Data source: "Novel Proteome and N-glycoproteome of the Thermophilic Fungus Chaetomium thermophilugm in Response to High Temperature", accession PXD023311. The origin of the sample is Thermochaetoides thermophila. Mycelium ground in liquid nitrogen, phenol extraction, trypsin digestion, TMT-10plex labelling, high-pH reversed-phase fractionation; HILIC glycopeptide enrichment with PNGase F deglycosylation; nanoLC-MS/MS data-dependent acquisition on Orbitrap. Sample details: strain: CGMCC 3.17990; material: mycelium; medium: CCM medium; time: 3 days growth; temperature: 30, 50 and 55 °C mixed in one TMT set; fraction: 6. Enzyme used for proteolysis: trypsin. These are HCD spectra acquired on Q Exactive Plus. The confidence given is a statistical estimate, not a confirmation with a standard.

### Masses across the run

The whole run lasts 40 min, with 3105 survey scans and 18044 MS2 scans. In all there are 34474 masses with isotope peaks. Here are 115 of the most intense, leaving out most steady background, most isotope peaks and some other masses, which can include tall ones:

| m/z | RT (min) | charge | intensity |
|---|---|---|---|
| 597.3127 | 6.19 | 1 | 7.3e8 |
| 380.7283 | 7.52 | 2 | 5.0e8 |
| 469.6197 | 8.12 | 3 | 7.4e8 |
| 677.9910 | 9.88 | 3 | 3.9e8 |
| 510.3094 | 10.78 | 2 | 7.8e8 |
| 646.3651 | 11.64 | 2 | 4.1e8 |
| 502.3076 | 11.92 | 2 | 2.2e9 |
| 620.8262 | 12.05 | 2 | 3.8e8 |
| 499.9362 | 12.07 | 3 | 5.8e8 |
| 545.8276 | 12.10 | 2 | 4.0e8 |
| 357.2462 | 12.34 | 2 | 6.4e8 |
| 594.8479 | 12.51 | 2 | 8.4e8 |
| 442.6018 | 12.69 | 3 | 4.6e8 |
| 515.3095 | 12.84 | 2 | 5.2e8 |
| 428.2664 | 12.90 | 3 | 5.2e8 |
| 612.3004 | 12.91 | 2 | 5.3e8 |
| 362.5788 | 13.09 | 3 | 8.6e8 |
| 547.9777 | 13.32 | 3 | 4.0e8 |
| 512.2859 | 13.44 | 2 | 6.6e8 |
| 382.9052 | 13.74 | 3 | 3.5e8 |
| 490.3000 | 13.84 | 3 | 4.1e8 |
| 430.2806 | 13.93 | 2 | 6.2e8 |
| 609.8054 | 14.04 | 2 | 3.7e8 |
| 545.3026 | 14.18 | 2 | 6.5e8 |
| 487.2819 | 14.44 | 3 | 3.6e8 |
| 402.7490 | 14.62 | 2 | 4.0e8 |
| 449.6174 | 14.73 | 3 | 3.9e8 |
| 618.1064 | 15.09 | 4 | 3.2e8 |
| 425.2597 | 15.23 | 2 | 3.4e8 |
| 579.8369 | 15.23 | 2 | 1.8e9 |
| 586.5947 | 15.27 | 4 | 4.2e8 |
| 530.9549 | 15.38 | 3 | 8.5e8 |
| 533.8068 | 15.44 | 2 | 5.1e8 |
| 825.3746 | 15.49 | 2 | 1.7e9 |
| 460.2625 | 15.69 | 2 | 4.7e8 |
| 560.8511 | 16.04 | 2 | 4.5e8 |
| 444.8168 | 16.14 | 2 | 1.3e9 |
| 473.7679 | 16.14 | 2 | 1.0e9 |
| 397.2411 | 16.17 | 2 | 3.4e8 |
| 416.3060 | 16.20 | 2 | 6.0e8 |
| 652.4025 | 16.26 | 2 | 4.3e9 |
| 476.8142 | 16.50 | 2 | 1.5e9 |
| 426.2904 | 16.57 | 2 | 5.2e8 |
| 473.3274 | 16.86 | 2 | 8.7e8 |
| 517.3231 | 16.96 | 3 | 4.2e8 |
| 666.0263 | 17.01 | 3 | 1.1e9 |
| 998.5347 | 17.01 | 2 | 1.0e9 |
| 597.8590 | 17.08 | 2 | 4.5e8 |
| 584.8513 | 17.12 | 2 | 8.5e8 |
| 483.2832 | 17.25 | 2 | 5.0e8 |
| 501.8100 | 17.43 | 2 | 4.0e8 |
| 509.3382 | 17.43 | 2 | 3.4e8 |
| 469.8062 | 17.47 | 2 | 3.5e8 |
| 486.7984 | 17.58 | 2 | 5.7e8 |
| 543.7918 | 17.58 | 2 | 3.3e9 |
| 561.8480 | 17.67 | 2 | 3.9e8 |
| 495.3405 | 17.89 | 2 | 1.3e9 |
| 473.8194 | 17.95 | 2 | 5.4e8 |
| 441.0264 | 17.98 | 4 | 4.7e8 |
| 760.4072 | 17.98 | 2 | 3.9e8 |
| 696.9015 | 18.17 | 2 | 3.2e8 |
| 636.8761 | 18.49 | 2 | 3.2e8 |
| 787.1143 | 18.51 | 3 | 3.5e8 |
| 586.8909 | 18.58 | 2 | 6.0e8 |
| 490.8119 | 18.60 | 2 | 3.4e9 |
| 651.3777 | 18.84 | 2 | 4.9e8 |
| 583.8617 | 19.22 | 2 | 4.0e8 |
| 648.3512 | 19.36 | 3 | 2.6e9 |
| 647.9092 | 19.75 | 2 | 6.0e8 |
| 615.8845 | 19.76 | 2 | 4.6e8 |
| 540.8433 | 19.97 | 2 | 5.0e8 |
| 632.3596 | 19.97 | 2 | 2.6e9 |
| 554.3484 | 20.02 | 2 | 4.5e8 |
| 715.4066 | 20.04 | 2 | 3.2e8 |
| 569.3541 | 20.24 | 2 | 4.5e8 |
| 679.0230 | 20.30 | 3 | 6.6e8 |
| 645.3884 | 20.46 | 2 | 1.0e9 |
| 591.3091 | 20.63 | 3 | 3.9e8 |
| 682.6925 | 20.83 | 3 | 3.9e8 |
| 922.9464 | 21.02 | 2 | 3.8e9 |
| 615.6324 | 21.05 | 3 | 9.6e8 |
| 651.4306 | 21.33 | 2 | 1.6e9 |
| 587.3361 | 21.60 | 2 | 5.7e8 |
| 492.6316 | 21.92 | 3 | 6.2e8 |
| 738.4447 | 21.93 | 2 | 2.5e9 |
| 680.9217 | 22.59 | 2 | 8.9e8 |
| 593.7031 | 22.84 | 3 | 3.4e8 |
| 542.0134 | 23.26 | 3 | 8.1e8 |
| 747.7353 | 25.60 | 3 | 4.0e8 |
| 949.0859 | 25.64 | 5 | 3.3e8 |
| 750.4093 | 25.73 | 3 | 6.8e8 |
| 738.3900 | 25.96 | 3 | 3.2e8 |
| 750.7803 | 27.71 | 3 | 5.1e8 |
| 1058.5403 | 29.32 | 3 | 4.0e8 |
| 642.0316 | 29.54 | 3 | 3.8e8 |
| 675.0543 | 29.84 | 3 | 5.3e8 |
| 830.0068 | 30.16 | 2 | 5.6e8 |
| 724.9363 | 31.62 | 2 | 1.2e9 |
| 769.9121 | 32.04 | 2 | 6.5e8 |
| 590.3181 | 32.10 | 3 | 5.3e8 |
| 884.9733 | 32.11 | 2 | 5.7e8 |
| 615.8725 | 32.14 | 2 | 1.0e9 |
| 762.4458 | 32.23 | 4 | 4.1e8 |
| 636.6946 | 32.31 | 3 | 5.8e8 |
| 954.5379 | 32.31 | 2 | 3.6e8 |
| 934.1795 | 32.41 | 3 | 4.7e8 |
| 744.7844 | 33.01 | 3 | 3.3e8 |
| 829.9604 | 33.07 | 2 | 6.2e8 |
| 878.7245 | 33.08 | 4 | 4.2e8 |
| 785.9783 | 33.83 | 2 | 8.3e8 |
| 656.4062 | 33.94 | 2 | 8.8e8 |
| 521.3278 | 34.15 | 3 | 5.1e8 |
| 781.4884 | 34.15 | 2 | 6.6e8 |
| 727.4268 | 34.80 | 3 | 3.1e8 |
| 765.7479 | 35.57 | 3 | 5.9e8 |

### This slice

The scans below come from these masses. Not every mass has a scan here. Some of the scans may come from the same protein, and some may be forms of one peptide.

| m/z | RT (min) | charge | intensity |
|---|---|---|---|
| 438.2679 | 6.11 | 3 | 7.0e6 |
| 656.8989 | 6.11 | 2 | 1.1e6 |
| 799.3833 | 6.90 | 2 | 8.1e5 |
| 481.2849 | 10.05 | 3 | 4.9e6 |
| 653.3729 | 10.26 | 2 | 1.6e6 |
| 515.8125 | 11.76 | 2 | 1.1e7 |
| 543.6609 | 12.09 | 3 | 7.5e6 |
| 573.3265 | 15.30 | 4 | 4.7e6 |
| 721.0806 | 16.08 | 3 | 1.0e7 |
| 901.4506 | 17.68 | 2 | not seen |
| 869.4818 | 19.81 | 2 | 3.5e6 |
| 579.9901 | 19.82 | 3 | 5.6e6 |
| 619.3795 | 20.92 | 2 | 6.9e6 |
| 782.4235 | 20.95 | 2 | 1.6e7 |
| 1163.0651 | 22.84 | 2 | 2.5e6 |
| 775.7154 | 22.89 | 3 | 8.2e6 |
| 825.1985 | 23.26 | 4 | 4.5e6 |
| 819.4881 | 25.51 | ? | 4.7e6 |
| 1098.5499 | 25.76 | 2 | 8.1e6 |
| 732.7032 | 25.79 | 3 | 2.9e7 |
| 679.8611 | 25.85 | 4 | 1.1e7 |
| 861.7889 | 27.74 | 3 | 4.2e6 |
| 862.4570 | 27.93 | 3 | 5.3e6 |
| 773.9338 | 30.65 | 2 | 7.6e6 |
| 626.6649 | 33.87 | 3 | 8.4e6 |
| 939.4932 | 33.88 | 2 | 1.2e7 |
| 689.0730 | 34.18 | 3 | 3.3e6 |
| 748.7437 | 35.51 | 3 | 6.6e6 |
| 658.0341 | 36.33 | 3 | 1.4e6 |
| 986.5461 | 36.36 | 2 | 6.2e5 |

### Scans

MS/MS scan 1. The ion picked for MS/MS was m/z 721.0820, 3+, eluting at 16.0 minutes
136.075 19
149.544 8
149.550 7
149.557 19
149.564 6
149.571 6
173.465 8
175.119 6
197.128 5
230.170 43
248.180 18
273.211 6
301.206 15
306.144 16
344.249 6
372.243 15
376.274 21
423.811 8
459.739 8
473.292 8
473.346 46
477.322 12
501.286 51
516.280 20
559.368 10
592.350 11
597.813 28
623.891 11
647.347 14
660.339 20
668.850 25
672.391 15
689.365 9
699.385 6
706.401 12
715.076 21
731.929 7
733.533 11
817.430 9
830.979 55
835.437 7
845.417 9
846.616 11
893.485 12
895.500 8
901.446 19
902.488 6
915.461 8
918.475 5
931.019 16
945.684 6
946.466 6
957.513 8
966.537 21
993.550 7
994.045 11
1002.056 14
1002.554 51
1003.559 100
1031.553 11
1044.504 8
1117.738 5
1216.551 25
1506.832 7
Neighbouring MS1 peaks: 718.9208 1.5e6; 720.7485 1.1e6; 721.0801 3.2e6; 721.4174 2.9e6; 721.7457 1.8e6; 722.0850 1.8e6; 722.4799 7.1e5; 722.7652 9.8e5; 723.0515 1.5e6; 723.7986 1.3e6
Proposed peptide: [+229.1629]-AAEPTSEEGDVLK[+229.1629]K[+229.1629]
Estimated confidence: very high, 99%
Ion assignments: 230.170 -> tag ion | 273.211 -> a1 | 301.206 -> b1 | 344.249 -> a2 | 372.243 -> b2 | 376.274 -> y1 | 423.811 -> y3^2+ | 473.292 -> a3 | 473.346 -> y4^2+ | 501.286 -> b3 | 559.368 -> y6^2+ | 623.891 -> y7^2+ | 699.385 -> b5 | 715.076 -> parent-H2O^3+ | 731.929 -> y9^2+ | 733.533 -> y2 | 830.979 -> y11^2+ | 846.616 -> y3 | 893.485 -> b13^2+ | 895.500 -> y12^2+ | 915.461 -> b7 | 931.019 -> y13^2+ | 945.684 -> y4 | 1044.504 -> b8 | 1117.738 -> y6 | 1216.551 -> b10

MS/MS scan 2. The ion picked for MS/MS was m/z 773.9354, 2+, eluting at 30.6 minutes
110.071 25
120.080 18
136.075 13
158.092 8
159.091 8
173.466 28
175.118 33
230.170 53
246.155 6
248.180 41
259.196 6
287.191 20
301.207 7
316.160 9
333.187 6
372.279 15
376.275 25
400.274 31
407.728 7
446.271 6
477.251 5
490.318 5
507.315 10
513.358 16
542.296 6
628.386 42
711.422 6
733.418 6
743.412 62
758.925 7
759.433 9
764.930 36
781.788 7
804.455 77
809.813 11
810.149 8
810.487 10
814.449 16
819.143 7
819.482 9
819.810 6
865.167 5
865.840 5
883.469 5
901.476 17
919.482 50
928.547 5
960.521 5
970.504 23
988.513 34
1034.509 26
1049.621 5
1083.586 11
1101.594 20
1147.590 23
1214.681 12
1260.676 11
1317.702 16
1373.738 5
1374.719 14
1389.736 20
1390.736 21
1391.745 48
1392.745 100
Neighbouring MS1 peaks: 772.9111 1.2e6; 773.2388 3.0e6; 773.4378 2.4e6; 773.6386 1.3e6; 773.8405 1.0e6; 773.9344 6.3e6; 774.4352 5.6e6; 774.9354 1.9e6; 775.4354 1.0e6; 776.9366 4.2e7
Proposed peptide: [+229.1629]-GLIDDASSILSAR
Estimated confidence: very high, 99%
Ion assignments: 158.092 -> y1-NH3 | 175.118 -> y1 | 230.170 -> tag ion | 246.155 -> y2 | 259.196 -> a1 | 287.191 -> b1 | 316.160 -> y3-NH3 | 333.187 -> y3 | 372.279 -> a2 | 400.274 -> b2 | 446.271 -> y4 | 513.358 -> b3 | 628.386 -> b4 | 733.418 -> y7 | 743.412 -> b5 | 764.930 -> parent-H2O^2+ | 804.455 -> y8 | 814.449 -> b6 | 883.469 -> b7-H2O | 901.476 -> b7 | 919.482 -> y9 | 960.521 -> a8 | 970.504 -> b8-H2O | 988.513 -> b8 | 1034.509 -> y10 | 1083.586 -> b9-H2O | 1101.594 -> b9 | 1147.590 -> y11 | 1214.681 -> b10 | 1260.676 -> y12

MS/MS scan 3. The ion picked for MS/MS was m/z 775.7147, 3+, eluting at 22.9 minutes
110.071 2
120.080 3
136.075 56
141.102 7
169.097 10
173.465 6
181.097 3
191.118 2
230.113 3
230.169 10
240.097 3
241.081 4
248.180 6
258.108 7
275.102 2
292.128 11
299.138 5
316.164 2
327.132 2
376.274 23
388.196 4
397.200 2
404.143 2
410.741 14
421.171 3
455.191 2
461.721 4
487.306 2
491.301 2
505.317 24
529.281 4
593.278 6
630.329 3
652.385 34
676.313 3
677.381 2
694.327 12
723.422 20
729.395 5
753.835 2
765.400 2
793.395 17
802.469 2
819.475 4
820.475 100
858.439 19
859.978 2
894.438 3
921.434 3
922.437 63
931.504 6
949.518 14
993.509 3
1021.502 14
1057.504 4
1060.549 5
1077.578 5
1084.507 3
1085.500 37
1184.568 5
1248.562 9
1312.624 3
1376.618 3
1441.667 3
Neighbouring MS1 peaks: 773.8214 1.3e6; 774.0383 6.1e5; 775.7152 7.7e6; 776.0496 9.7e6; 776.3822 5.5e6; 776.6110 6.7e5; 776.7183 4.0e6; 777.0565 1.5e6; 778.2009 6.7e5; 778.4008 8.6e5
Proposed peptide: [+229.1629]-M[+15.9949]TDTVEYYQEPAFEK[+229.1629]
Estimated confidence: very high, 99%
Ion assignments: 120.080 -> imm. F | 136.075 -> imm. Y | 141.102 -> internal PA-CO | 169.097 -> internal PA | 230.113 -> internal QE-CO | 230.169 -> tag ion | 240.097 -> internal QE-H2O | 258.108 -> internal QE | 292.128 -> internal YQ | 299.138 -> internal YY-CO | 316.164 -> internal PAF | 327.132 -> internal YY | 376.274 -> y1 | 410.741 -> y5^2+ | 421.171 -> internal YQE | 455.191 -> internal YYQ | 487.306 -> y2-H2O | 505.317 -> y2 | 529.281 -> b3-CH4SO | 593.278 -> b3 | 630.329 -> b4-CH4SO | 652.385 -> y3 | 676.313 -> b4-H2O | 694.327 -> b4 | 723.422 -> y4 | 729.395 -> b5-CH4SO | 765.400 -> a5 | 793.395 -> b5 | 802.469 -> y5-H2O | 820.475 -> y5 | 858.439 -> b6-CH4SO | 894.438 -> a6 | 922.437 -> b6 | 931.504 -> y6-H2O | 949.518 -> y6 | 1021.502 -> b7-CH4SO | 1057.504 -> a7 | 1060.549 -> y7-NH3 | 1077.578 -> y7 | 1085.500 -> b7 | 1184.568 -> b8-CH4SO | 1248.562 -> b8 | 1312.624 -> b9-CH4SO | 1376.618 -> b9 | 1441.667 -> b10-CH4SO

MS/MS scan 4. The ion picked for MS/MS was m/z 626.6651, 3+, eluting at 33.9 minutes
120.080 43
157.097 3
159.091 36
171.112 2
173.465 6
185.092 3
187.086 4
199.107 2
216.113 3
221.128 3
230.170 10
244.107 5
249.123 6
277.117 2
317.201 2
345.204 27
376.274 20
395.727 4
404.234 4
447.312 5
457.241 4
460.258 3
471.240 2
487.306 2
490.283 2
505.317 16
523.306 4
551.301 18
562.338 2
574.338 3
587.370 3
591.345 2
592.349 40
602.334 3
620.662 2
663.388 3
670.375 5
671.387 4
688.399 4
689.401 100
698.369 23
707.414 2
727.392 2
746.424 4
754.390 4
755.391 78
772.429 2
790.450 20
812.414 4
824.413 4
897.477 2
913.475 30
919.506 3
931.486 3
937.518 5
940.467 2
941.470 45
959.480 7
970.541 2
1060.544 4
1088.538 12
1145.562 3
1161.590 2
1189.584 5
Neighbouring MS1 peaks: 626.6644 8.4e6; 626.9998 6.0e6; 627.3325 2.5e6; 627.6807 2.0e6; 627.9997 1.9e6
Proposed peptide: [+229.1629]-SSFFGWFTPSEK[+229.1629]
Estimated confidence: very high, 99%
Ion assignments: 120.080 -> imm. F | 157.097 -> internal PS-CO | 159.091 -> imm. W | 171.112 -> internal TP-CO | 185.092 -> internal PS | 199.107 -> internal TP | 216.113 -> internal GW-CO | 221.128 -> internal FT-CO | 230.170 -> tag ion | 244.107 -> internal GW | 249.123 -> internal FT | 317.201 -> b1 | 345.204 -> y4^2+ | 376.274 -> y1 | 395.727 -> y5^2+ | 404.234 -> b2 | 460.258 -> y6-H2O^2+ | 487.306 -> y2-H2O | 505.317 -> y2 | 523.306 -> a3 | 551.301 -> b3 | 574.338 -> y3-H2O | 592.349 -> y3 | 620.662 -> parent-H2O^3+ | 670.375 -> a4 | 671.387 -> y4-H2O | 689.401 -> y4 | 698.369 -> b4 | 727.392 -> a5 | 755.391 -> b5 | 790.450 -> y5 | 913.475 -> a6 | 919.506 -> y6-H2O | 937.518 -> y6 | 941.470 -> b6 | 1060.544 -> a7 | 1088.538 -> b7 | 1161.590 -> a8 | 1189.584 -> b8

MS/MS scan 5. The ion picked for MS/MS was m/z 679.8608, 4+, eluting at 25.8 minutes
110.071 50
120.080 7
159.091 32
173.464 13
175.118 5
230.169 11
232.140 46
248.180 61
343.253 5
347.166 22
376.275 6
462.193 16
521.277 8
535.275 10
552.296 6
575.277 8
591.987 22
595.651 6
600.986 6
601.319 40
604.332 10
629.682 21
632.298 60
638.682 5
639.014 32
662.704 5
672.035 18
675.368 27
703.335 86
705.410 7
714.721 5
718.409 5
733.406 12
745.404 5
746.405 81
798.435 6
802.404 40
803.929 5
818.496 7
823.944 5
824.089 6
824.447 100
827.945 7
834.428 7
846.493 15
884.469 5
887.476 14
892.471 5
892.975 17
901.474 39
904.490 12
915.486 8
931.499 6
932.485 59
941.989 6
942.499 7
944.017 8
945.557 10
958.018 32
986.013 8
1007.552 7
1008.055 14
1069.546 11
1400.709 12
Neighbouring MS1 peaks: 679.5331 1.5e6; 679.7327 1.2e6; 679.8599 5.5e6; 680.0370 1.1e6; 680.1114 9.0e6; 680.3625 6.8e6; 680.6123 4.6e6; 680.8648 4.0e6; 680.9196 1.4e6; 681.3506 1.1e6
Proposed peptide: [+229.1629]-ARITC[+57.0215]AAWHPTGTFIVAGLDDGR as its M+2 isotope
Estimated confidence: high, 90%
Ion assignments: 110.071 -> imm. H | 120.080 -> imm. F | 159.091 -> imm. W | 175.118 -> y1 | 230.169 -> tag ion | 232.140 -> y2 | 347.166 -> y3 | 462.193 -> y4 | 575.277 -> y5 | 632.298 -> y6 | 703.335 -> y7 | 802.404 -> y8 | 915.486 -> y9 | 1400.709 -> y14-H2O

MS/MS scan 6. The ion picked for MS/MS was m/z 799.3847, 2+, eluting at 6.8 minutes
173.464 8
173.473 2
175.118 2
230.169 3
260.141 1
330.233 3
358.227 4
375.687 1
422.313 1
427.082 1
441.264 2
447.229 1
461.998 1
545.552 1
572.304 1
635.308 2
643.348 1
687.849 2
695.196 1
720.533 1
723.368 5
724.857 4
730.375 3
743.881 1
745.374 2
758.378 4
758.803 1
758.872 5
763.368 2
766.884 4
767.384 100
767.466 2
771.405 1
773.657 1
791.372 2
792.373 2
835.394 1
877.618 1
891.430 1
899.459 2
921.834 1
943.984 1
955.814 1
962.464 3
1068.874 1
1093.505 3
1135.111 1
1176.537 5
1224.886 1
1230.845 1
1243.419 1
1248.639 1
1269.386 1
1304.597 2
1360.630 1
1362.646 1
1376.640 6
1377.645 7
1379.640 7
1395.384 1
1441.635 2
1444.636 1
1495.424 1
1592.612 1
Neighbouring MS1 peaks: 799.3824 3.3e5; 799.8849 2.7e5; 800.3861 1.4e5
Proposed peptide: [+229.1629]-QM[+15.9949]MAQQSTGSGAR
Estimated confidence: moderate, 75%
Next best: [+229.1629]-QMM[+15.9949]AQQSTGSGAR (very low, 10%)
Ion assignments (first sequence): 175.118 -> y1 | 230.169 -> tag ion | 330.233 -> a1 | 358.227 -> b1 | 441.264 -> b2-CH4SO | 447.229 -> y5 | 572.304 -> b3-CH4SO | 635.308 -> y7 | 763.368 -> y8 | 767.384 -> parent-CH4SO^2+ | 835.394 -> b5 | 891.430 -> y9 | 899.459 -> b6-CH4SO | 962.464 -> y10 | 1093.505 -> y11 | 1176.537 -> y12-CH4SO

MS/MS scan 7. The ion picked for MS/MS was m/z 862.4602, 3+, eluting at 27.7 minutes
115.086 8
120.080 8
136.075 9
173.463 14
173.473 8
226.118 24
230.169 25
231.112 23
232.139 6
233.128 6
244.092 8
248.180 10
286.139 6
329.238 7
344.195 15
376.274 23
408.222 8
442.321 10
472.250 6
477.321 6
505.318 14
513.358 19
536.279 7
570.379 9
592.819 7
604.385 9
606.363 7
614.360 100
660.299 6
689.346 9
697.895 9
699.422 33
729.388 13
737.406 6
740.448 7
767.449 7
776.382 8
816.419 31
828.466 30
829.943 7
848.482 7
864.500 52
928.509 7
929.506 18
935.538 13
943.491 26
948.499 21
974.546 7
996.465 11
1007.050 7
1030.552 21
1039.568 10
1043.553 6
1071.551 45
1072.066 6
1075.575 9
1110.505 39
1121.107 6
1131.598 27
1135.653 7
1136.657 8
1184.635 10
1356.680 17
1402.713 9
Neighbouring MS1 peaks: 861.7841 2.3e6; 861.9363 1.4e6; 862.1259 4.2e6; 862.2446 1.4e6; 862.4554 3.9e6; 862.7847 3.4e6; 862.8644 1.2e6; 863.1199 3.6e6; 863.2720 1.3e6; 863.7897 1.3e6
Proposed peptide: [+229.1629]-AC[+57.0215]VESYGNPQISLAPYVEK[+229.1629] as its M+2 isotope
Estimated confidence: very high, 99%
Ion assignments: 136.075 -> imm. Y | 230.169 -> tag ion | 376.274 -> y1 | 505.318 -> y2 | 604.385 -> y3 | 689.346 -> b4 | 767.449 -> y4 | 776.382 -> b5 | 864.500 -> y5 | 935.538 -> y6 | 996.465 -> b7 | 1110.505 -> b8 | 1135.653 -> y8 | 1136.657 -> y8 isotope

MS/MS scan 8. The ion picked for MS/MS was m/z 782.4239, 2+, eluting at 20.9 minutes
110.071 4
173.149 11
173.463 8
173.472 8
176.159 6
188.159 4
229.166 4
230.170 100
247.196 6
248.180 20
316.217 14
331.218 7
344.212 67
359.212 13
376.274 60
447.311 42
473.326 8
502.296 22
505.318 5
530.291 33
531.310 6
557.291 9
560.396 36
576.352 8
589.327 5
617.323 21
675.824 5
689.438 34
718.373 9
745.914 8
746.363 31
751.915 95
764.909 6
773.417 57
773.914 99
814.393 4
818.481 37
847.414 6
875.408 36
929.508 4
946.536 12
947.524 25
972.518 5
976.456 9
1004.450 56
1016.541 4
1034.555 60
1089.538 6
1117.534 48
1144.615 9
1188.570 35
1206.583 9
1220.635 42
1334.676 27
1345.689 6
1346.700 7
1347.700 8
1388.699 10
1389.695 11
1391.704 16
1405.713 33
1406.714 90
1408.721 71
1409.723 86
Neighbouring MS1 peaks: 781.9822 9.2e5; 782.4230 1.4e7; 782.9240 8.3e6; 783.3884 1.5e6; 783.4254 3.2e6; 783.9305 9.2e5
Proposed peptide: [+229.1629]-NWSEEELAK[+229.1629]
Estimated confidence: very high, 99%
Ion assignments: 230.170 -> tag ion | 316.217 -> a1 | 344.212 -> b1 | 376.274 -> y1 | 447.311 -> y2 | 502.296 -> a2 | 530.291 -> b2 | 560.396 -> y3 | 589.327 -> a3 | 617.323 -> b3 | 689.438 -> y4 | 718.373 -> a4 | 746.363 -> b4 | 773.417 -> parent-H2O^2+ | 773.914 -> parent-NH3^2+ | 818.481 -> y5 | 847.414 -> a5 | 875.408 -> b5 | 929.508 -> y6-H2O | 947.524 -> y6 | 976.456 -> a6 | 1004.450 -> b6 | 1016.541 -> y7-H2O | 1034.555 -> y7 | 1089.538 -> a7 | 1117.534 -> b7 | 1188.570 -> b8 | 1220.635 -> y8

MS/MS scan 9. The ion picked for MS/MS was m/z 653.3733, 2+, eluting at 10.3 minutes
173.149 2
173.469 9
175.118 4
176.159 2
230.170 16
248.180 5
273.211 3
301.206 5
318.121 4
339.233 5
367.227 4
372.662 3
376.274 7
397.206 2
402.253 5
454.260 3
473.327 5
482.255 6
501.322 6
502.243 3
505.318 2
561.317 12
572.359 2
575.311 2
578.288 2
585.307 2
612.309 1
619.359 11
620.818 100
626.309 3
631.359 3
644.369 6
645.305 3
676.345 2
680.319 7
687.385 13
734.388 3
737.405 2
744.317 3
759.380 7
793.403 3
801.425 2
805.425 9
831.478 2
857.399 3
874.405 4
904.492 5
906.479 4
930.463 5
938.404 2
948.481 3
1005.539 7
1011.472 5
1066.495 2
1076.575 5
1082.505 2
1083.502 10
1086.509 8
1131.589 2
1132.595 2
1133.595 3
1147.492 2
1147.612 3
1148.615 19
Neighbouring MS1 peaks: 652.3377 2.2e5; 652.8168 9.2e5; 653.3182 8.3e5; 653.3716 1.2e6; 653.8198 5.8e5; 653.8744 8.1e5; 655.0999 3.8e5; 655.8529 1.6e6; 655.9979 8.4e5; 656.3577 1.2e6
Proposed peptide: [+229.1629]-ATVADNEK[+229.1629]
Estimated confidence: very high, 99%
Ion assignments: 230.170 -> tag ion | 273.211 -> a1 | 301.206 -> b1 | 376.274 -> y1 | 402.253 -> b2 | 473.327 -> a3 | 501.322 -> b3 | 505.318 -> y2 | 572.359 -> b4 | 619.359 -> y3 | 644.369 -> parent-H2O^2+ | 687.385 -> b5 | 734.388 -> y4 | 801.425 -> b6 | 805.425 -> y5 | 904.492 -> y6 | 930.463 -> b7 | 1005.539 -> y7
Further peaks fit a co-eluting peptide: [+229.1629]-HDM[+15.9949]DLIC[+57.0215]R (2+, m/z 652.82): 175.118 -> y1 | 482.255 -> b2 | 561.317 -> y4 | 676.345 -> y5 | 744.317 -> b4 | 857.399 -> b5 | 938.404 -> y7

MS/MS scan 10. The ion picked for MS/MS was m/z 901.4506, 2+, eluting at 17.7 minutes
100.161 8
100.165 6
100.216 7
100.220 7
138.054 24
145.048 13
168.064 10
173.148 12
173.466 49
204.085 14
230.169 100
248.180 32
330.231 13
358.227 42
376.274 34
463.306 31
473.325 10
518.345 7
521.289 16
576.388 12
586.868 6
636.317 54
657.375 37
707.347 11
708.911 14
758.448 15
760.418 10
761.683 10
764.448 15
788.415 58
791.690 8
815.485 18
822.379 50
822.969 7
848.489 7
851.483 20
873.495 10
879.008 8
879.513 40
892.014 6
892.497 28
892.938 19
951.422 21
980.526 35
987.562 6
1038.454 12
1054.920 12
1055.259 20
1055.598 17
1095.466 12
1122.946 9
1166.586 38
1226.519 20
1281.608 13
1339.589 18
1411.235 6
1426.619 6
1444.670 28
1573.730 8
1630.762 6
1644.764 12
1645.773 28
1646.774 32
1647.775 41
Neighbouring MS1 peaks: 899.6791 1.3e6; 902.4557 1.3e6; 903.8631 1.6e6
Proposed peptide: [+229.1629]-QYDADESGMISK[+229.1629]
Estimated confidence: very high, 99%
Ion assignments: 230.169 -> tag ion | 330.231 -> a1 | 358.227 -> b1 | 376.274 -> y1 | 463.306 -> y2 | 521.289 -> b2 | 576.388 -> y3 | 636.317 -> b3 | 707.347 -> b4 | 764.448 -> y5 | 822.379 -> b5 | 851.483 -> y6 | 892.938 -> parent-NH3^2+ | 951.422 -> b6 | 980.526 -> y7 | 1038.454 -> b7 | 1095.466 -> b8 | 1166.586 -> y9 | 1226.519 -> b9 | 1281.608 -> y10 | 1339.589 -> b10 | 1426.619 -> b11 | 1444.670 -> y11

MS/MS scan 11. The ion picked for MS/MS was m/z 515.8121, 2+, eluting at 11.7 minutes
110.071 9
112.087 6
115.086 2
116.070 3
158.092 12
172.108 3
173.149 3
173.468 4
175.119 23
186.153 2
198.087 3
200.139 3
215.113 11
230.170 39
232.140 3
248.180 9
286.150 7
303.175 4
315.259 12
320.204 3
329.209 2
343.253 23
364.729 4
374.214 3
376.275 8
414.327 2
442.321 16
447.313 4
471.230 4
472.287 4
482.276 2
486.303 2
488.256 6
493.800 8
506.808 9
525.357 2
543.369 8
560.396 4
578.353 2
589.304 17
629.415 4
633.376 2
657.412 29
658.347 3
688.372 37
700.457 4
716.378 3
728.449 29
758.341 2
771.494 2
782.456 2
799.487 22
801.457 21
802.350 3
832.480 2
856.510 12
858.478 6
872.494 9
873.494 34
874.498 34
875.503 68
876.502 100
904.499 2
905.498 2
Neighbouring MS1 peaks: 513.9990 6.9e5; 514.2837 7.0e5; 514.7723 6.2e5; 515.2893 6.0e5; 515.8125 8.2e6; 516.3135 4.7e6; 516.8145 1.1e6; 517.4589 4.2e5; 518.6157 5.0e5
Proposed peptide: [+229.1629]-LVTNAAGR
Estimated confidence: very high, 99%
Ion assignments: 112.087 -> imm. R-NH3 | 158.092 -> y1-NH3 | 175.119 -> y1 | 215.113 -> y2-NH3 | 230.170 -> tag ion | 232.140 -> y2 | 286.150 -> y3-NH3 | 303.175 -> y3 | 315.259 -> a1 | 343.253 -> b1 | 374.214 -> y4 | 414.327 -> a2 | 442.321 -> b2 | 471.230 -> y5-NH3 | 488.256 -> y5 | 506.808 -> parent-H2O^2+ | 525.357 -> b3-H2O | 543.369 -> b3 | 589.304 -> y6 | 629.415 -> a4 | 657.412 -> b4 | 688.372 -> y7 | 700.457 -> a5 | 728.449 -> b5 | 771.494 -> a6 | 782.456 -> b6-NH3 | 799.487 -> b6 | 856.510 -> b7

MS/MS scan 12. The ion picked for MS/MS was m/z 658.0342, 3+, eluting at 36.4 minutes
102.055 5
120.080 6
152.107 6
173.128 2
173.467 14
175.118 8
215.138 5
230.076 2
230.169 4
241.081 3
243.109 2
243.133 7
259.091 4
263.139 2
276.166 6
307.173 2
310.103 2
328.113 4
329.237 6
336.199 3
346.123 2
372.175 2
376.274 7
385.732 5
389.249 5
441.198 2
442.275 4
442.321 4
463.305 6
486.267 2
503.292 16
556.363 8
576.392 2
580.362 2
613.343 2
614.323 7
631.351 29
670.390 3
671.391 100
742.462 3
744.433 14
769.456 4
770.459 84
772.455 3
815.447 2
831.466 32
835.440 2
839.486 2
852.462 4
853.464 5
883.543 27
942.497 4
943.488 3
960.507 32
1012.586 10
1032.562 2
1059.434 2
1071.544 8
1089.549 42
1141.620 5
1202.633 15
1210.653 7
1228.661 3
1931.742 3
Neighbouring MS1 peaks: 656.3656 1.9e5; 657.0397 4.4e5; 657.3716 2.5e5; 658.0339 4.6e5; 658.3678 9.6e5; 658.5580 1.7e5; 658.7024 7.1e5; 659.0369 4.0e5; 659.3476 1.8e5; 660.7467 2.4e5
Proposed peptide: [+229.1629]-VLNDVIEESIQNLTR
Estimated confidence: very high, 99%
Ion assignments: 102.055 -> imm. E | 175.118 -> y1 | 215.138 -> internal LT | 230.076 -> internal ND | 230.169 -> tag ion | 241.081 -> internal EE-H2O | 243.109 -> internal QN | 243.133 -> internal IE | 259.091 -> internal EE | 276.166 -> y2 | 307.173 -> y5-H2O^2+ | 328.113 -> internal EES-H2O | 329.237 -> b1 | 346.123 -> internal EES | 372.175 -> internal IEE | 389.249 -> y3 | 442.321 -> b2 | 486.267 -> y4-NH3 | 503.292 -> y4 | 556.363 -> b3 | 613.343 -> y5-H2O | 614.323 -> y5-NH3 | 631.351 -> y5 | 671.391 -> b4 | 742.462 -> a5 | 744.433 -> y6 | 770.459 -> b5 | 831.466 -> y7 | 883.543 -> b6 | 942.497 -> y8-H2O | 943.488 -> y8-NH3 | 960.507 -> y8 | 1012.586 -> b7 | 1071.544 -> y9-H2O | 1089.549 -> y9 | 1141.620 -> b8 | 1202.633 -> y10 | 1210.653 -> b9-H2O | 1228.661 -> b9

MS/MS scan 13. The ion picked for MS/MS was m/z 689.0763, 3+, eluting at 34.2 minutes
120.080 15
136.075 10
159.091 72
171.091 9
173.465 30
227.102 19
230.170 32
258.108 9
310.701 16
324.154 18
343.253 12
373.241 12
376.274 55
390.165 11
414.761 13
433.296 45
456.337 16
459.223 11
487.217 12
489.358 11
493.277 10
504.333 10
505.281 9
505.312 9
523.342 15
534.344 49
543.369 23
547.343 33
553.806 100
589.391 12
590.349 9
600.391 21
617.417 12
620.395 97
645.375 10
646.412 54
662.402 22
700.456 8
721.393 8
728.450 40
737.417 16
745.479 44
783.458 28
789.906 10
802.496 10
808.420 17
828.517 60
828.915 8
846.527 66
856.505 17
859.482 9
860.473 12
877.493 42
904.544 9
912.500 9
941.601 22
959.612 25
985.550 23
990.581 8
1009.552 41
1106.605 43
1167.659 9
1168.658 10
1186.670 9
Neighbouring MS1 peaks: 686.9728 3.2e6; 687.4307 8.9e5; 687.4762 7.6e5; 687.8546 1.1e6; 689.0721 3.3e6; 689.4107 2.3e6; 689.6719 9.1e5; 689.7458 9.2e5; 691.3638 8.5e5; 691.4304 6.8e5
Proposed peptide: [+229.1629]-FGIVVTLPPEYPFK[+229.1629]
Estimated confidence: very high, 99%
Ion assignments: 120.080 -> imm. F | 136.075 -> imm. Y | 227.102 -> internal PE | 230.170 -> tag ion | 310.701 -> y3^2+ | 324.154 -> internal PPE | 376.274 -> y1 | 390.165 -> internal PEY | 487.217 -> internal PPEY | 505.281 -> y6^2+ | 523.342 -> y2 | 547.343 -> b3 | 553.806 -> y7^2+ | 620.395 -> y3 | 646.412 -> b4 | 745.479 -> b5 | 783.458 -> y4 | 828.517 -> b6-H2O | 846.527 -> b6 | 912.500 -> y5 | 941.601 -> b7-H2O | 959.612 -> b7 | 1009.552 -> y6 | 1106.605 -> y7

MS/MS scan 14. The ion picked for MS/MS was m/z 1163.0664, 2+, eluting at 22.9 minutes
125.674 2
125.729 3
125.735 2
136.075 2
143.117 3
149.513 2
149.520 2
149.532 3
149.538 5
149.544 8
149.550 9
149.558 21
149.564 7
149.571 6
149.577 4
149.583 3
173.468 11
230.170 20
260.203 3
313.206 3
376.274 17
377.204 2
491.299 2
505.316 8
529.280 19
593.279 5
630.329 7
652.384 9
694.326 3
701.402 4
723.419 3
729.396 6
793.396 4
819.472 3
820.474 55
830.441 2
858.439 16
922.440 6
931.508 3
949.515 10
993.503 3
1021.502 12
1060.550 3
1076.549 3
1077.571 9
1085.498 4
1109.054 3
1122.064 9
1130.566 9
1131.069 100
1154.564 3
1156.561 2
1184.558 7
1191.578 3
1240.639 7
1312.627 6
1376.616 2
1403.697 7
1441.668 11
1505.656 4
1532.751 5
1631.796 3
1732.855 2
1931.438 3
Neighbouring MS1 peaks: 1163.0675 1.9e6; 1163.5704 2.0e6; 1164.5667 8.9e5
The same neutral mass as scan 3, in a different charge state and at about the same time. The peaks in common include scan 3's b9, y1, y2, y3, y4, y5, y6 and y7.
Proposed peptide: [+229.1629]-M[+15.9949]TDTVEYYQEPAFEK[+229.1629]
Estimated confidence: very high, 99%
Ion assignments: 136.075 -> imm. Y | 230.170 -> tag ion | 376.274 -> y1 | 377.204 -> b1 | 505.316 -> y2 | 529.280 -> b3-CH4SO | 593.279 -> b3 | 630.329 -> b4-CH4SO | 652.384 -> y3 | 694.326 -> b4 | 723.419 -> y4 | 729.396 -> b5-CH4SO | 793.396 -> b5 | 820.474 -> y5 | 858.439 -> b6-CH4SO | 922.440 -> b6 | 931.508 -> y6-H2O | 949.515 -> y6 | 1021.502 -> b7-CH4SO | 1060.550 -> y7-NH3 | 1077.571 -> y7 | 1085.498 -> b7 | 1131.069 -> parent-CH4SO^2+ | 1154.564 -> parent-NH3^2+ | 1184.558 -> b8-CH4SO | 1240.639 -> y8 | 1312.627 -> b9-CH4SO | 1376.616 -> b9 | 1403.697 -> y9 | 1441.668 -> b10-CH4SO | 1505.656 -> b10 | 1532.751 -> y10 | 1631.796 -> y11 | 1732.855 -> y12

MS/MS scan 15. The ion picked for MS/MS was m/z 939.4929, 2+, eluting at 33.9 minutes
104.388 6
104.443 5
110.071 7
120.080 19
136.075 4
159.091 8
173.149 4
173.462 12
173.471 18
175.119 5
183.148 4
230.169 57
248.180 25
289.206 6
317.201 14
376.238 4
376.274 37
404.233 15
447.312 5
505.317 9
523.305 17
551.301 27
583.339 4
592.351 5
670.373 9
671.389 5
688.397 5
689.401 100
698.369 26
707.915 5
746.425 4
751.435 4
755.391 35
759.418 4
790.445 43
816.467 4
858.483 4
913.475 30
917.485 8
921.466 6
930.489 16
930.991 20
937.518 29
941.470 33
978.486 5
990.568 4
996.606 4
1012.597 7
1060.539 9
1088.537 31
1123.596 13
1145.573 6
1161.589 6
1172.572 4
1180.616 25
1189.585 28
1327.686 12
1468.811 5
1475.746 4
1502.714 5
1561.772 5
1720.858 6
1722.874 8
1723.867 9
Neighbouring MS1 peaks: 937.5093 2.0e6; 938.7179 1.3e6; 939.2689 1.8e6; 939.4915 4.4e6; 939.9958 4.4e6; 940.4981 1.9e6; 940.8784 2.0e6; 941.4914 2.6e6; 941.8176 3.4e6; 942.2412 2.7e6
The same neutral mass as scan 4, at another charge and at about the same time. Shared peaks include scan 4's b7, b8, y1, y2, y3, y4, y5 and y6.
Proposed peptide: [+229.1629]-SSFFGWFTPSEK[+229.1629]
Estimated confidence: very high, 99%
Ion assignments: 120.080 -> imm. F | 159.091 -> imm. W | 230.169 -> tag ion | 289.206 -> a1 | 317.201 -> b1 | 376.238 -> a2 | 376.274 -> y1 | 404.233 -> b2 | 505.317 -> y2 | 523.305 -> a3 | 551.301 -> b3 | 592.351 -> y3 | 670.373 -> a4 | 671.389 -> y4-H2O | 689.401 -> y4 | 698.369 -> b4 | 755.391 -> b5 | 790.445 -> y5 | 913.475 -> a6 | 930.489 -> parent-H2O^2+ | 930.991 -> parent-H2O^2+ isotope | 937.518 -> y6 | 941.470 -> b6 | 1060.539 -> a7 | 1088.537 -> b7 | 1123.596 -> y7 | 1161.589 -> a8 | 1180.616 -> y8 | 1189.585 -> b8 | 1327.686 -> y9 | 1502.714 -> b11 | 1561.772 -> y11

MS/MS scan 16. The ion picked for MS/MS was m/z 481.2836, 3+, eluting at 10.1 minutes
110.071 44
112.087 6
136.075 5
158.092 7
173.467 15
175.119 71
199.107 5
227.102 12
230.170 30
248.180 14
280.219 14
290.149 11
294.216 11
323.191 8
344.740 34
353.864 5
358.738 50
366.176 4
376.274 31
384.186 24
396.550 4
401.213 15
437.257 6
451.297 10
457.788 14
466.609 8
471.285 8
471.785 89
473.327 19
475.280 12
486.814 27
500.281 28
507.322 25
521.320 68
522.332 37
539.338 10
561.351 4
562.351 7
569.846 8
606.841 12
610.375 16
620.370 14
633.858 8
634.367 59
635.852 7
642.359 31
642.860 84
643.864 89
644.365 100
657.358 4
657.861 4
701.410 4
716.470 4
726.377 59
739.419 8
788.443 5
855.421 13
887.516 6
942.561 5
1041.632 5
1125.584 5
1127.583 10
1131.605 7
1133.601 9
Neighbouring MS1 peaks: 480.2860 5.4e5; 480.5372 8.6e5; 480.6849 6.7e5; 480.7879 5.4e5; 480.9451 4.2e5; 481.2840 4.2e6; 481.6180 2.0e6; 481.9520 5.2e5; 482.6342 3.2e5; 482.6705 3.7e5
Proposed peptide: [+229.1629]-K[+229.1629]EPEVPER
Estimated confidence: very high, 99%
Ion assignments: 112.087 -> imm. R-NH3 | 158.092 -> y1-NH3 | 175.119 -> y1 | 230.170 -> tag ion | 294.216 -> b1^2+ | 358.738 -> b2^2+ | 384.186 -> y3-NH3 | 401.213 -> y3 | 471.785 -> b4^2+ | 475.280 -> parent-H2O^3+ | 500.281 -> y4 | 521.320 -> b5^2+ | 569.846 -> b6^2+ | 634.367 -> b7^2+ | 716.470 -> b2 | 726.377 -> y6 | 855.421 -> y7 | 942.561 -> b4 | 1041.632 -> b5

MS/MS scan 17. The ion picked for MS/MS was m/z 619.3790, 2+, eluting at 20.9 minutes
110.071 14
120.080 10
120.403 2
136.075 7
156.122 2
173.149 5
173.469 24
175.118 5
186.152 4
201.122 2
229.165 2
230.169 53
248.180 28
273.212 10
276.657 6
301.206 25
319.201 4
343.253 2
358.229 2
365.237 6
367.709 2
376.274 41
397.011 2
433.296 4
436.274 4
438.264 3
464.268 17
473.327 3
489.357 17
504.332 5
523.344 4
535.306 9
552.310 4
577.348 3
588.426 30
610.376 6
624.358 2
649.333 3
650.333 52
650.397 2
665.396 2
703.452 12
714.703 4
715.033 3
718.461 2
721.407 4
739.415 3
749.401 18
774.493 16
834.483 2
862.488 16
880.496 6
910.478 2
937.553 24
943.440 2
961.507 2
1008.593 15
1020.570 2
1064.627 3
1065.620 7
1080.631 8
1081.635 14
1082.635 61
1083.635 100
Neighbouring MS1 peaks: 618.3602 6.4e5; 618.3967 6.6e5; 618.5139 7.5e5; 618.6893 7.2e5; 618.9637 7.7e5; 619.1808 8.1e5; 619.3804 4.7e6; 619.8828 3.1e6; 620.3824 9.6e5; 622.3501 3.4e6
Proposed peptide: [+229.1629]-AYADVLK[+229.1629]
Estimated confidence: very high, 99%
Ion assignments: 136.075 -> imm. Y | 230.169 -> tag ion | 273.212 -> a1 | 301.206 -> b1 | 376.274 -> y1 | 436.274 -> a2 | 464.268 -> b2 | 489.357 -> y2 | 535.306 -> b3 | 588.426 -> y3 | 610.376 -> parent-H2O^2+ | 650.333 -> b4 | 703.452 -> y4 | 721.407 -> a5 | 749.401 -> b5 | 774.493 -> y5 | 834.483 -> a6 | 862.488 -> b6 | 937.553 -> y6

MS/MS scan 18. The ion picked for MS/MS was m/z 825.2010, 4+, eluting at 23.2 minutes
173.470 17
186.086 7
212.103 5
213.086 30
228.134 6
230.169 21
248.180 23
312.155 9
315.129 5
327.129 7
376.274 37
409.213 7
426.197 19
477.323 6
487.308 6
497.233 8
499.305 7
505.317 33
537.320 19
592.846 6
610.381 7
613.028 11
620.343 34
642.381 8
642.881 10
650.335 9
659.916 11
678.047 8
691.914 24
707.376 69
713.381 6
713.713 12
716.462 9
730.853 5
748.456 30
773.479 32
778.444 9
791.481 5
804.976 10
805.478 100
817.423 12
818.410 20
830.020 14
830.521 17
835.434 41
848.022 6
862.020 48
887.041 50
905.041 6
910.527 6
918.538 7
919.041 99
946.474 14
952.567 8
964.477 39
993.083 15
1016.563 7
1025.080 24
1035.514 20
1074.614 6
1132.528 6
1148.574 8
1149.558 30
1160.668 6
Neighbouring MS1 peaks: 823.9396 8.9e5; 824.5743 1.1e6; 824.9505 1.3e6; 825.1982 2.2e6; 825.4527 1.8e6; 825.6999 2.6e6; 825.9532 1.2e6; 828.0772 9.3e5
Proposed peptide: unidentified

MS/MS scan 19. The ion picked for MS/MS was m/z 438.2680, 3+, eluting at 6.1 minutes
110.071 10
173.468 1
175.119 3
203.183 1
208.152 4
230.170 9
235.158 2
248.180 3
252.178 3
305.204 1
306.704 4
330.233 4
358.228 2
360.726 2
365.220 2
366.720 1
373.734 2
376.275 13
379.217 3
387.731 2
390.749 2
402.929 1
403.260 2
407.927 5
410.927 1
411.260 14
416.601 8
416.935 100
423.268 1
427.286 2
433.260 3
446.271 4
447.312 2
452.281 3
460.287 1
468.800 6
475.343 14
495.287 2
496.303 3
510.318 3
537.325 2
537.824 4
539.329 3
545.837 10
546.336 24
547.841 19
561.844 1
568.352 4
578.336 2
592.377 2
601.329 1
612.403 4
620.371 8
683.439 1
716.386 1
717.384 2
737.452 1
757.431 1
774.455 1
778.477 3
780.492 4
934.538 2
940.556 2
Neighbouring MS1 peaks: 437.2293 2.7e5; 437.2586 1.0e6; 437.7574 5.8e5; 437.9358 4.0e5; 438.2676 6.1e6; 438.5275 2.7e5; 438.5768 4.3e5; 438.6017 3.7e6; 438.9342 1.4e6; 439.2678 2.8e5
Proposed peptide: [+229.1629]-M[+15.9949]RPAHVK[+229.1629]
Estimated confidence: very high, 99%
Ion assignments: 110.071 -> imm. H | 230.170 -> tag ion | 306.704 -> y3^2+ | 376.275 -> y1 | 390.749 -> y5^2+ | 416.935 -> parent-CH4SO^3+ | 460.287 -> y6-NH3^2+ | 468.800 -> y6^2+ | 475.343 -> y2 | 612.403 -> y3 | 683.439 -> y4 | 774.455 -> b5-CH4SO | 780.492 -> y5

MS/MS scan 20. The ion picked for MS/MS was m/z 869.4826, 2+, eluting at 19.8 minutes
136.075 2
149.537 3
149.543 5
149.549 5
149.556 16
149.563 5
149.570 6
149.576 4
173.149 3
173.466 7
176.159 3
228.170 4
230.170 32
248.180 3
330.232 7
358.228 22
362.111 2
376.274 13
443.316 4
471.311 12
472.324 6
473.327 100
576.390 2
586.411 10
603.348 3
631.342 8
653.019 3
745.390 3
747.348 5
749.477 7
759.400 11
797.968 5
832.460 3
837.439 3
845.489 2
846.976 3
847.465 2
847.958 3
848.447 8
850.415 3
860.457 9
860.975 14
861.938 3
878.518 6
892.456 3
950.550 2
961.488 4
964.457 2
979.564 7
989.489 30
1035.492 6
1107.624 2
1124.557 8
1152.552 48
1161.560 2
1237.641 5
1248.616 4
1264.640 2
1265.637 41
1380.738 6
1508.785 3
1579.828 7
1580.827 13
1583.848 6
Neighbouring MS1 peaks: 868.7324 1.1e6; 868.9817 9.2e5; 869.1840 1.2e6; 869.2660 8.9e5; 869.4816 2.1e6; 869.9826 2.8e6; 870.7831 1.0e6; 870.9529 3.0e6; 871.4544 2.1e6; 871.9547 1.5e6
Proposed peptide: [+229.1629]-QLC[+57.0215]QTEYIPK[+229.1629]
Estimated confidence: very high, 99%
Ion assignments: 136.075 -> imm. Y | 230.170 -> tag ion | 330.232 -> a1 | 358.228 -> b1 | 376.274 -> y1 | 443.316 -> a2 | 471.311 -> b2 | 473.327 -> y2 | 586.411 -> y3 | 603.348 -> a3 | 631.342 -> b3 | 749.477 -> y4 | 759.400 -> b4 | 860.975 -> parent-NH3^2+ | 878.518 -> y5 | 961.488 -> a6 | 979.564 -> y6 | 989.489 -> b6 | 1107.624 -> y7 | 1124.557 -> a7 | 1152.552 -> b7 | 1237.641 -> a8 | 1248.616 -> b8-NH3 | 1265.637 -> b8 | 1380.738 -> y9

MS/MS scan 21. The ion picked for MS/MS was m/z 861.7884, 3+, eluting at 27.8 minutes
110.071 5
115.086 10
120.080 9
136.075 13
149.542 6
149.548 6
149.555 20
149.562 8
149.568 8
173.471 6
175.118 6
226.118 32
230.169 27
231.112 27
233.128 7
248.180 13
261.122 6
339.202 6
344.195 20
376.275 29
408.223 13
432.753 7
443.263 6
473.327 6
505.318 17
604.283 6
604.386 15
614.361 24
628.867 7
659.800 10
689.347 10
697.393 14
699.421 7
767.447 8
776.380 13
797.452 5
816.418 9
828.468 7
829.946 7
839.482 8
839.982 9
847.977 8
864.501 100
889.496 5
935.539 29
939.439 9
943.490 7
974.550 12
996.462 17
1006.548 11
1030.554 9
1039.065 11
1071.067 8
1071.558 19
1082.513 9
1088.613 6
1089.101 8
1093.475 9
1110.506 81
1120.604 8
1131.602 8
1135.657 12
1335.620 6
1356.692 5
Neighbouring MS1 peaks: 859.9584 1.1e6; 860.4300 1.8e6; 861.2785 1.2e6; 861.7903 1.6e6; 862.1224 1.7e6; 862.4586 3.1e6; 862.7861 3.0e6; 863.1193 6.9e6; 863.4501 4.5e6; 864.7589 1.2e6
Proposed peptide: [+229.1629]-AC[+57.0215]VESYGNPQISLAPYVEK[+229.1629]
Estimated confidence: very high, 99%
Ion assignments: 136.075 -> imm. Y | 226.118 -> internal PQ | 230.169 -> tag ion | 233.128 -> internal PY-CO | 261.122 -> internal PY | 339.202 -> internal PQI | 376.275 -> y1 | 432.753 -> y5^2+ | 505.318 -> y2 | 604.386 -> y3 | 689.347 -> b4 | 767.447 -> y4 | 776.380 -> b5 | 864.501 -> y5 | 935.539 -> y6 | 939.439 -> b6 | 996.462 -> b7 | 1082.513 -> a8 | 1093.475 -> b8-NH3 | 1110.506 -> b8 | 1135.657 -> y8 | 1335.620 -> b10

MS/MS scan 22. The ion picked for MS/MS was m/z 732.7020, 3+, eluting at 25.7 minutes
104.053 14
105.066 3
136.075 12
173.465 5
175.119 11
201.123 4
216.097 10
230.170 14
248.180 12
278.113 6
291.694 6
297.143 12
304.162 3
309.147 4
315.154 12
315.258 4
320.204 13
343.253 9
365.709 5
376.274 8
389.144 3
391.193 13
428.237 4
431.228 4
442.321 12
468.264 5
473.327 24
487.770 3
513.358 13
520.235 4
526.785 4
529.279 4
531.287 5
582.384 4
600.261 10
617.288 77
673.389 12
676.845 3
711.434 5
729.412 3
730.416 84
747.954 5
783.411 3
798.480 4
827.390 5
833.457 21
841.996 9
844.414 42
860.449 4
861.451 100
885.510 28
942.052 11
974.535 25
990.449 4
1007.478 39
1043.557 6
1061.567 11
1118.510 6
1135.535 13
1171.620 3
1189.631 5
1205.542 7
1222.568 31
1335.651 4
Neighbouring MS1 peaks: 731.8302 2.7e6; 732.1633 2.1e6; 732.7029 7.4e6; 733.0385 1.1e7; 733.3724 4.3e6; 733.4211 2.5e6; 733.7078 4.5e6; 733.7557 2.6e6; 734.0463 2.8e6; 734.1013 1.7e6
Proposed peptide: [+229.1629]-IVAC[+57.0215]GMISQYNLPESER
Estimated confidence: very high, 99%
Ion assignments: 104.053 -> imm. M | 136.075 -> imm. Y | 175.119 -> y1 | 201.123 -> internal IS | 216.097 -> internal SQ | 230.170 -> tag ion | 278.113 -> internal YN | 304.162 -> y2 | 309.147 -> y5^2+ | 315.258 -> a1 | 343.253 -> b1 | 391.193 -> y3 | 442.321 -> b2 | 513.358 -> b3 | 520.235 -> y4 | 600.261 -> y5-NH3 | 617.288 -> y5 | 673.389 -> b4 | 730.416 -> b5 | 827.390 -> y7-NH3 | 833.457 -> a6 | 844.414 -> y7 | 861.451 -> b6 | 974.535 -> b7 | 990.449 -> y8-NH3 | 1007.478 -> y8 | 1043.557 -> b8-H2O | 1061.567 -> b8 | 1118.510 -> y9-NH3 | 1135.535 -> y9 | 1171.620 -> b9-H2O | 1189.631 -> b9 | 1205.542 -> y10-NH3 | 1222.568 -> y10 | 1335.651 -> y11

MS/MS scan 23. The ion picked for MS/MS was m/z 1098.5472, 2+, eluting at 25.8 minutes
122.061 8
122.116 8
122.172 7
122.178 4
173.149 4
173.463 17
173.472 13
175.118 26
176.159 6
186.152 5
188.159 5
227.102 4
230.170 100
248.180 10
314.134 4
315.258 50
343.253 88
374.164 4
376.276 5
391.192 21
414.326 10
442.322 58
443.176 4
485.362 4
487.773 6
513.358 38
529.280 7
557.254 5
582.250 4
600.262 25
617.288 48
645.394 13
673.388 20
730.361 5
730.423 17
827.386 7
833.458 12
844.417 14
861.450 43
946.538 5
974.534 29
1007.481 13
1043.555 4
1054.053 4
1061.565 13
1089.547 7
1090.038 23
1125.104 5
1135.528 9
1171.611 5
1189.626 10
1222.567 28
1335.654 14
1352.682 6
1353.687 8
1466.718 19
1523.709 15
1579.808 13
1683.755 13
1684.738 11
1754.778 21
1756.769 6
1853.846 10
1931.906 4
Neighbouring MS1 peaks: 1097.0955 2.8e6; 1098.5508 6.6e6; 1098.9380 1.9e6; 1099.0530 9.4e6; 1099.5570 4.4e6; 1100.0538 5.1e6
The same neutral mass as scan 22, in a different charge state and at about the same time. Recurring here: that scan's y1, y3, y5, y7, y8, y9, y10 and y11.
Proposed peptide: [+229.1629]-IVAC[+57.0215]GMISQYNLPESER
Estimated confidence: very high, 99%
Ion assignments: 175.118 -> y1 | 227.102 -> internal PE | 230.170 -> tag ion | 314.134 -> internal PES | 315.258 -> a1 | 343.253 -> b1 | 374.164 -> y3-NH3 | 391.192 -> y3 | 414.326 -> a2 | 442.322 -> b2 | 443.176 -> internal PESE | 485.362 -> a3 | 513.358 -> b3 | 600.262 -> y5-NH3 | 617.288 -> y5 | 645.394 -> a4 | 673.388 -> b4 | 827.386 -> y7-NH3 | 833.458 -> a6 | 844.417 -> y7 | 861.450 -> b6 | 946.538 -> a7 | 974.534 -> b7 | 1007.481 -> y8 | 1043.555 -> b8-H2O | 1061.565 -> b8 | 1089.547 -> parent-H2O^2+ | 1090.038 -> parent-NH3^2+ | 1135.528 -> y9 | 1171.611 -> b9-H2O | 1189.626 -> b9 | 1222.567 -> y10 | 1335.654 -> y11 | 1352.682 -> b10 | 1353.687 -> b10 isotope | 1466.718 -> b11 | 1523.709 -> y13 | 1579.808 -> b12 | 1683.755 -> y14 | 1754.778 -> y15 | 1853.846 -> y16

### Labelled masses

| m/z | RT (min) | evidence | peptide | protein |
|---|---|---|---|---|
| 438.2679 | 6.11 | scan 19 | [+229.1629]-M[+15.9949]RPAHVK[+229.1629] | Dehydrogenase FUB6 (G0SBA4) |
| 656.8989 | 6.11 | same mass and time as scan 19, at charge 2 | [+229.1629]-M[+15.9949]RPAHVK[+229.1629] | Dehydrogenase FUB6 (G0SBA4) |
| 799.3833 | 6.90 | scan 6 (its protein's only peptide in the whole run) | [+229.1629]-QM[+15.9949]MAQQSTGSGAR (site uncertain) | Uncharacterized protein (G0SDL5) (rests on one peptide) |
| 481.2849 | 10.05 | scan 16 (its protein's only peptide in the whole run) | [+229.1629]-K[+229.1629]EPEVPER | Endodeoxyribonuclease-like protein (G0RYK9) (rests on one peptide) |
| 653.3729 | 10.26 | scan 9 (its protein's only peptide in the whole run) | [+229.1629]-ATVADNEK[+229.1629] | TATA element modulatory factor 1 TATA binding domain-containing protein (G0S064) (rests on one peptide) |
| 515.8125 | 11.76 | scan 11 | [+229.1629]-LVTNAAGR | Uncharacterized protein (G0SHQ9) |
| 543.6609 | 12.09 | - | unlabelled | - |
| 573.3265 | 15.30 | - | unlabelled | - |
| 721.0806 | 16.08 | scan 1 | [+229.1629]-AAEPTSEEGDVLK[+229.1629]K[+229.1629] | MMS19 nucleotide excision repair protein (G0S092) |
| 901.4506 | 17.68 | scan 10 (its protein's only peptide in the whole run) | [+229.1629]-QYDADESGMISK[+229.1629] | PSD2 (rests on one peptide) |
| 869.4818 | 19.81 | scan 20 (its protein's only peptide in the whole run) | [+229.1629]-QLC[+57.0215]QTEYIPK[+229.1629] | Malic enzyme-like protein (G0SE23) (rests on one peptide) |
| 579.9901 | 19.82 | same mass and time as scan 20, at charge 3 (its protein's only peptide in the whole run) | [+229.1629]-QLC[+57.0215]QTEYIPK[+229.1629] | Malic enzyme-like protein (G0SE23) (rests on one peptide) |
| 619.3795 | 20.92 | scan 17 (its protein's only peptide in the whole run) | [+229.1629]-AYADVLK[+229.1629] | Uncharacterized protein (G0S4Z0) (rests on one peptide) |
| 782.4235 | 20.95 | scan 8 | [+229.1629]-NWSEEELAK[+229.1629] | Mitochondrial import inner membrane translocase subunit TIM50 (G0SI68) |
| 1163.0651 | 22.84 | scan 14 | [+229.1629]-M[+15.9949]TDTVEYYQEPAFEK[+229.1629] | Mitochondrial import inner membrane translocase subunit TIM50 (G0SI68) |
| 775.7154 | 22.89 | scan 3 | [+229.1629]-M[+15.9949]TDTVEYYQEPAFEK[+229.1629] | Mitochondrial import inner membrane translocase subunit TIM50 (G0SI68) |
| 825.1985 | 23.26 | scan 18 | unlabelled | - |
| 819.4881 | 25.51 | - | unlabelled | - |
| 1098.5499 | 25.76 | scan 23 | [+229.1629]-IVAC[+57.0215]GMISQYNLPESER | Dehydrogenase FUB6 (G0SBA4) |
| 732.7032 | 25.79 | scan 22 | [+229.1629]-IVAC[+57.0215]GMISQYNLPESER | Dehydrogenase FUB6 (G0SBA4) |
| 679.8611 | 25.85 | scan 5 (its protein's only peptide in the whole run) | [+229.1629]-ARITC[+57.0215]AAWHPTGTFIVAGLDDGR as its M+2 isotope | Lethal giant larvae (Lgl)-like C-terminal domain-containing protein (G0S2D5) (rests on one peptide) |
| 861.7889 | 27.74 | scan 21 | [+229.1629]-AC[+57.0215]VESYGNPQISLAPYVEK[+229.1629] | MMS19 nucleotide excision repair protein (G0S092) |
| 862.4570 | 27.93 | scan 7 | [+229.1629]-AC[+57.0215]VESYGNPQISLAPYVEK[+229.1629] as its M+2 isotope | MMS19 nucleotide excision repair protein (G0S092) |
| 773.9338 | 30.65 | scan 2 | [+229.1629]-GLIDDASSILSAR | Uncharacterized protein (G0SHQ9) |
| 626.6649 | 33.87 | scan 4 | [+229.1629]-SSFFGWFTPSEK[+229.1629] | Mitochondrial import inner membrane translocase subunit TIM50 (G0SI68) |
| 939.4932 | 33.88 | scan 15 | [+229.1629]-SSFFGWFTPSEK[+229.1629] | Mitochondrial import inner membrane translocase subunit TIM50 (G0SI68) |
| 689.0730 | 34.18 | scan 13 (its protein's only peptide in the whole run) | [+229.1629]-FGIVVTLPPEYPFK[+229.1629] | Histone transcription regulator 3 homolog (G0S723) (rests on one peptide) |
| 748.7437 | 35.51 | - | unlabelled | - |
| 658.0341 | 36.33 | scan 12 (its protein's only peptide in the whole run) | [+229.1629]-VLNDVIEESIQNLTR | DUF1640 domain-containing protein (G0SHP9) (rests on one peptide) |
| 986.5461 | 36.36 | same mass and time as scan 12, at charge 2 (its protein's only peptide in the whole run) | [+229.1629]-VLNDVIEESIQNLTR | DUF1640 domain-containing protein (G0SHP9) (rests on one peptide) |

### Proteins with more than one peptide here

- Scans 1, 7 and 21: 2 peptides of MMS19 nucleotide excision repair protein (CTHT_0009200, G0S092, Chaetomium thermophilum). These scans cover residues 351-369 and 533-546 of its 1228 residues.
- Scans 2 and 11: 2 peptides of Uncharacterized protein (CTHT_0073040, G0SHQ9, Chaetomium thermophilum). These scans cover residues 2-14 and 253-260 of its 276 residues.
- Scans 3, 4, 8, 14 and 15: 3 peptides of Mitochondrial import inner membrane translocase subunit TIM50 (CTHT_0074700, G0SI68, Chaetomium thermophilum). These scans cover residues 178-186, 207-221 and 503-514 of its 525 residues.
- Scans 19, 22 and 23: 2 peptides of Dehydrogenase FUB6 (CTHT_0049510, G0SBA4, Chaetomium thermophilum). These scans cover residues 61-67 and 259-275 of its 359 residues.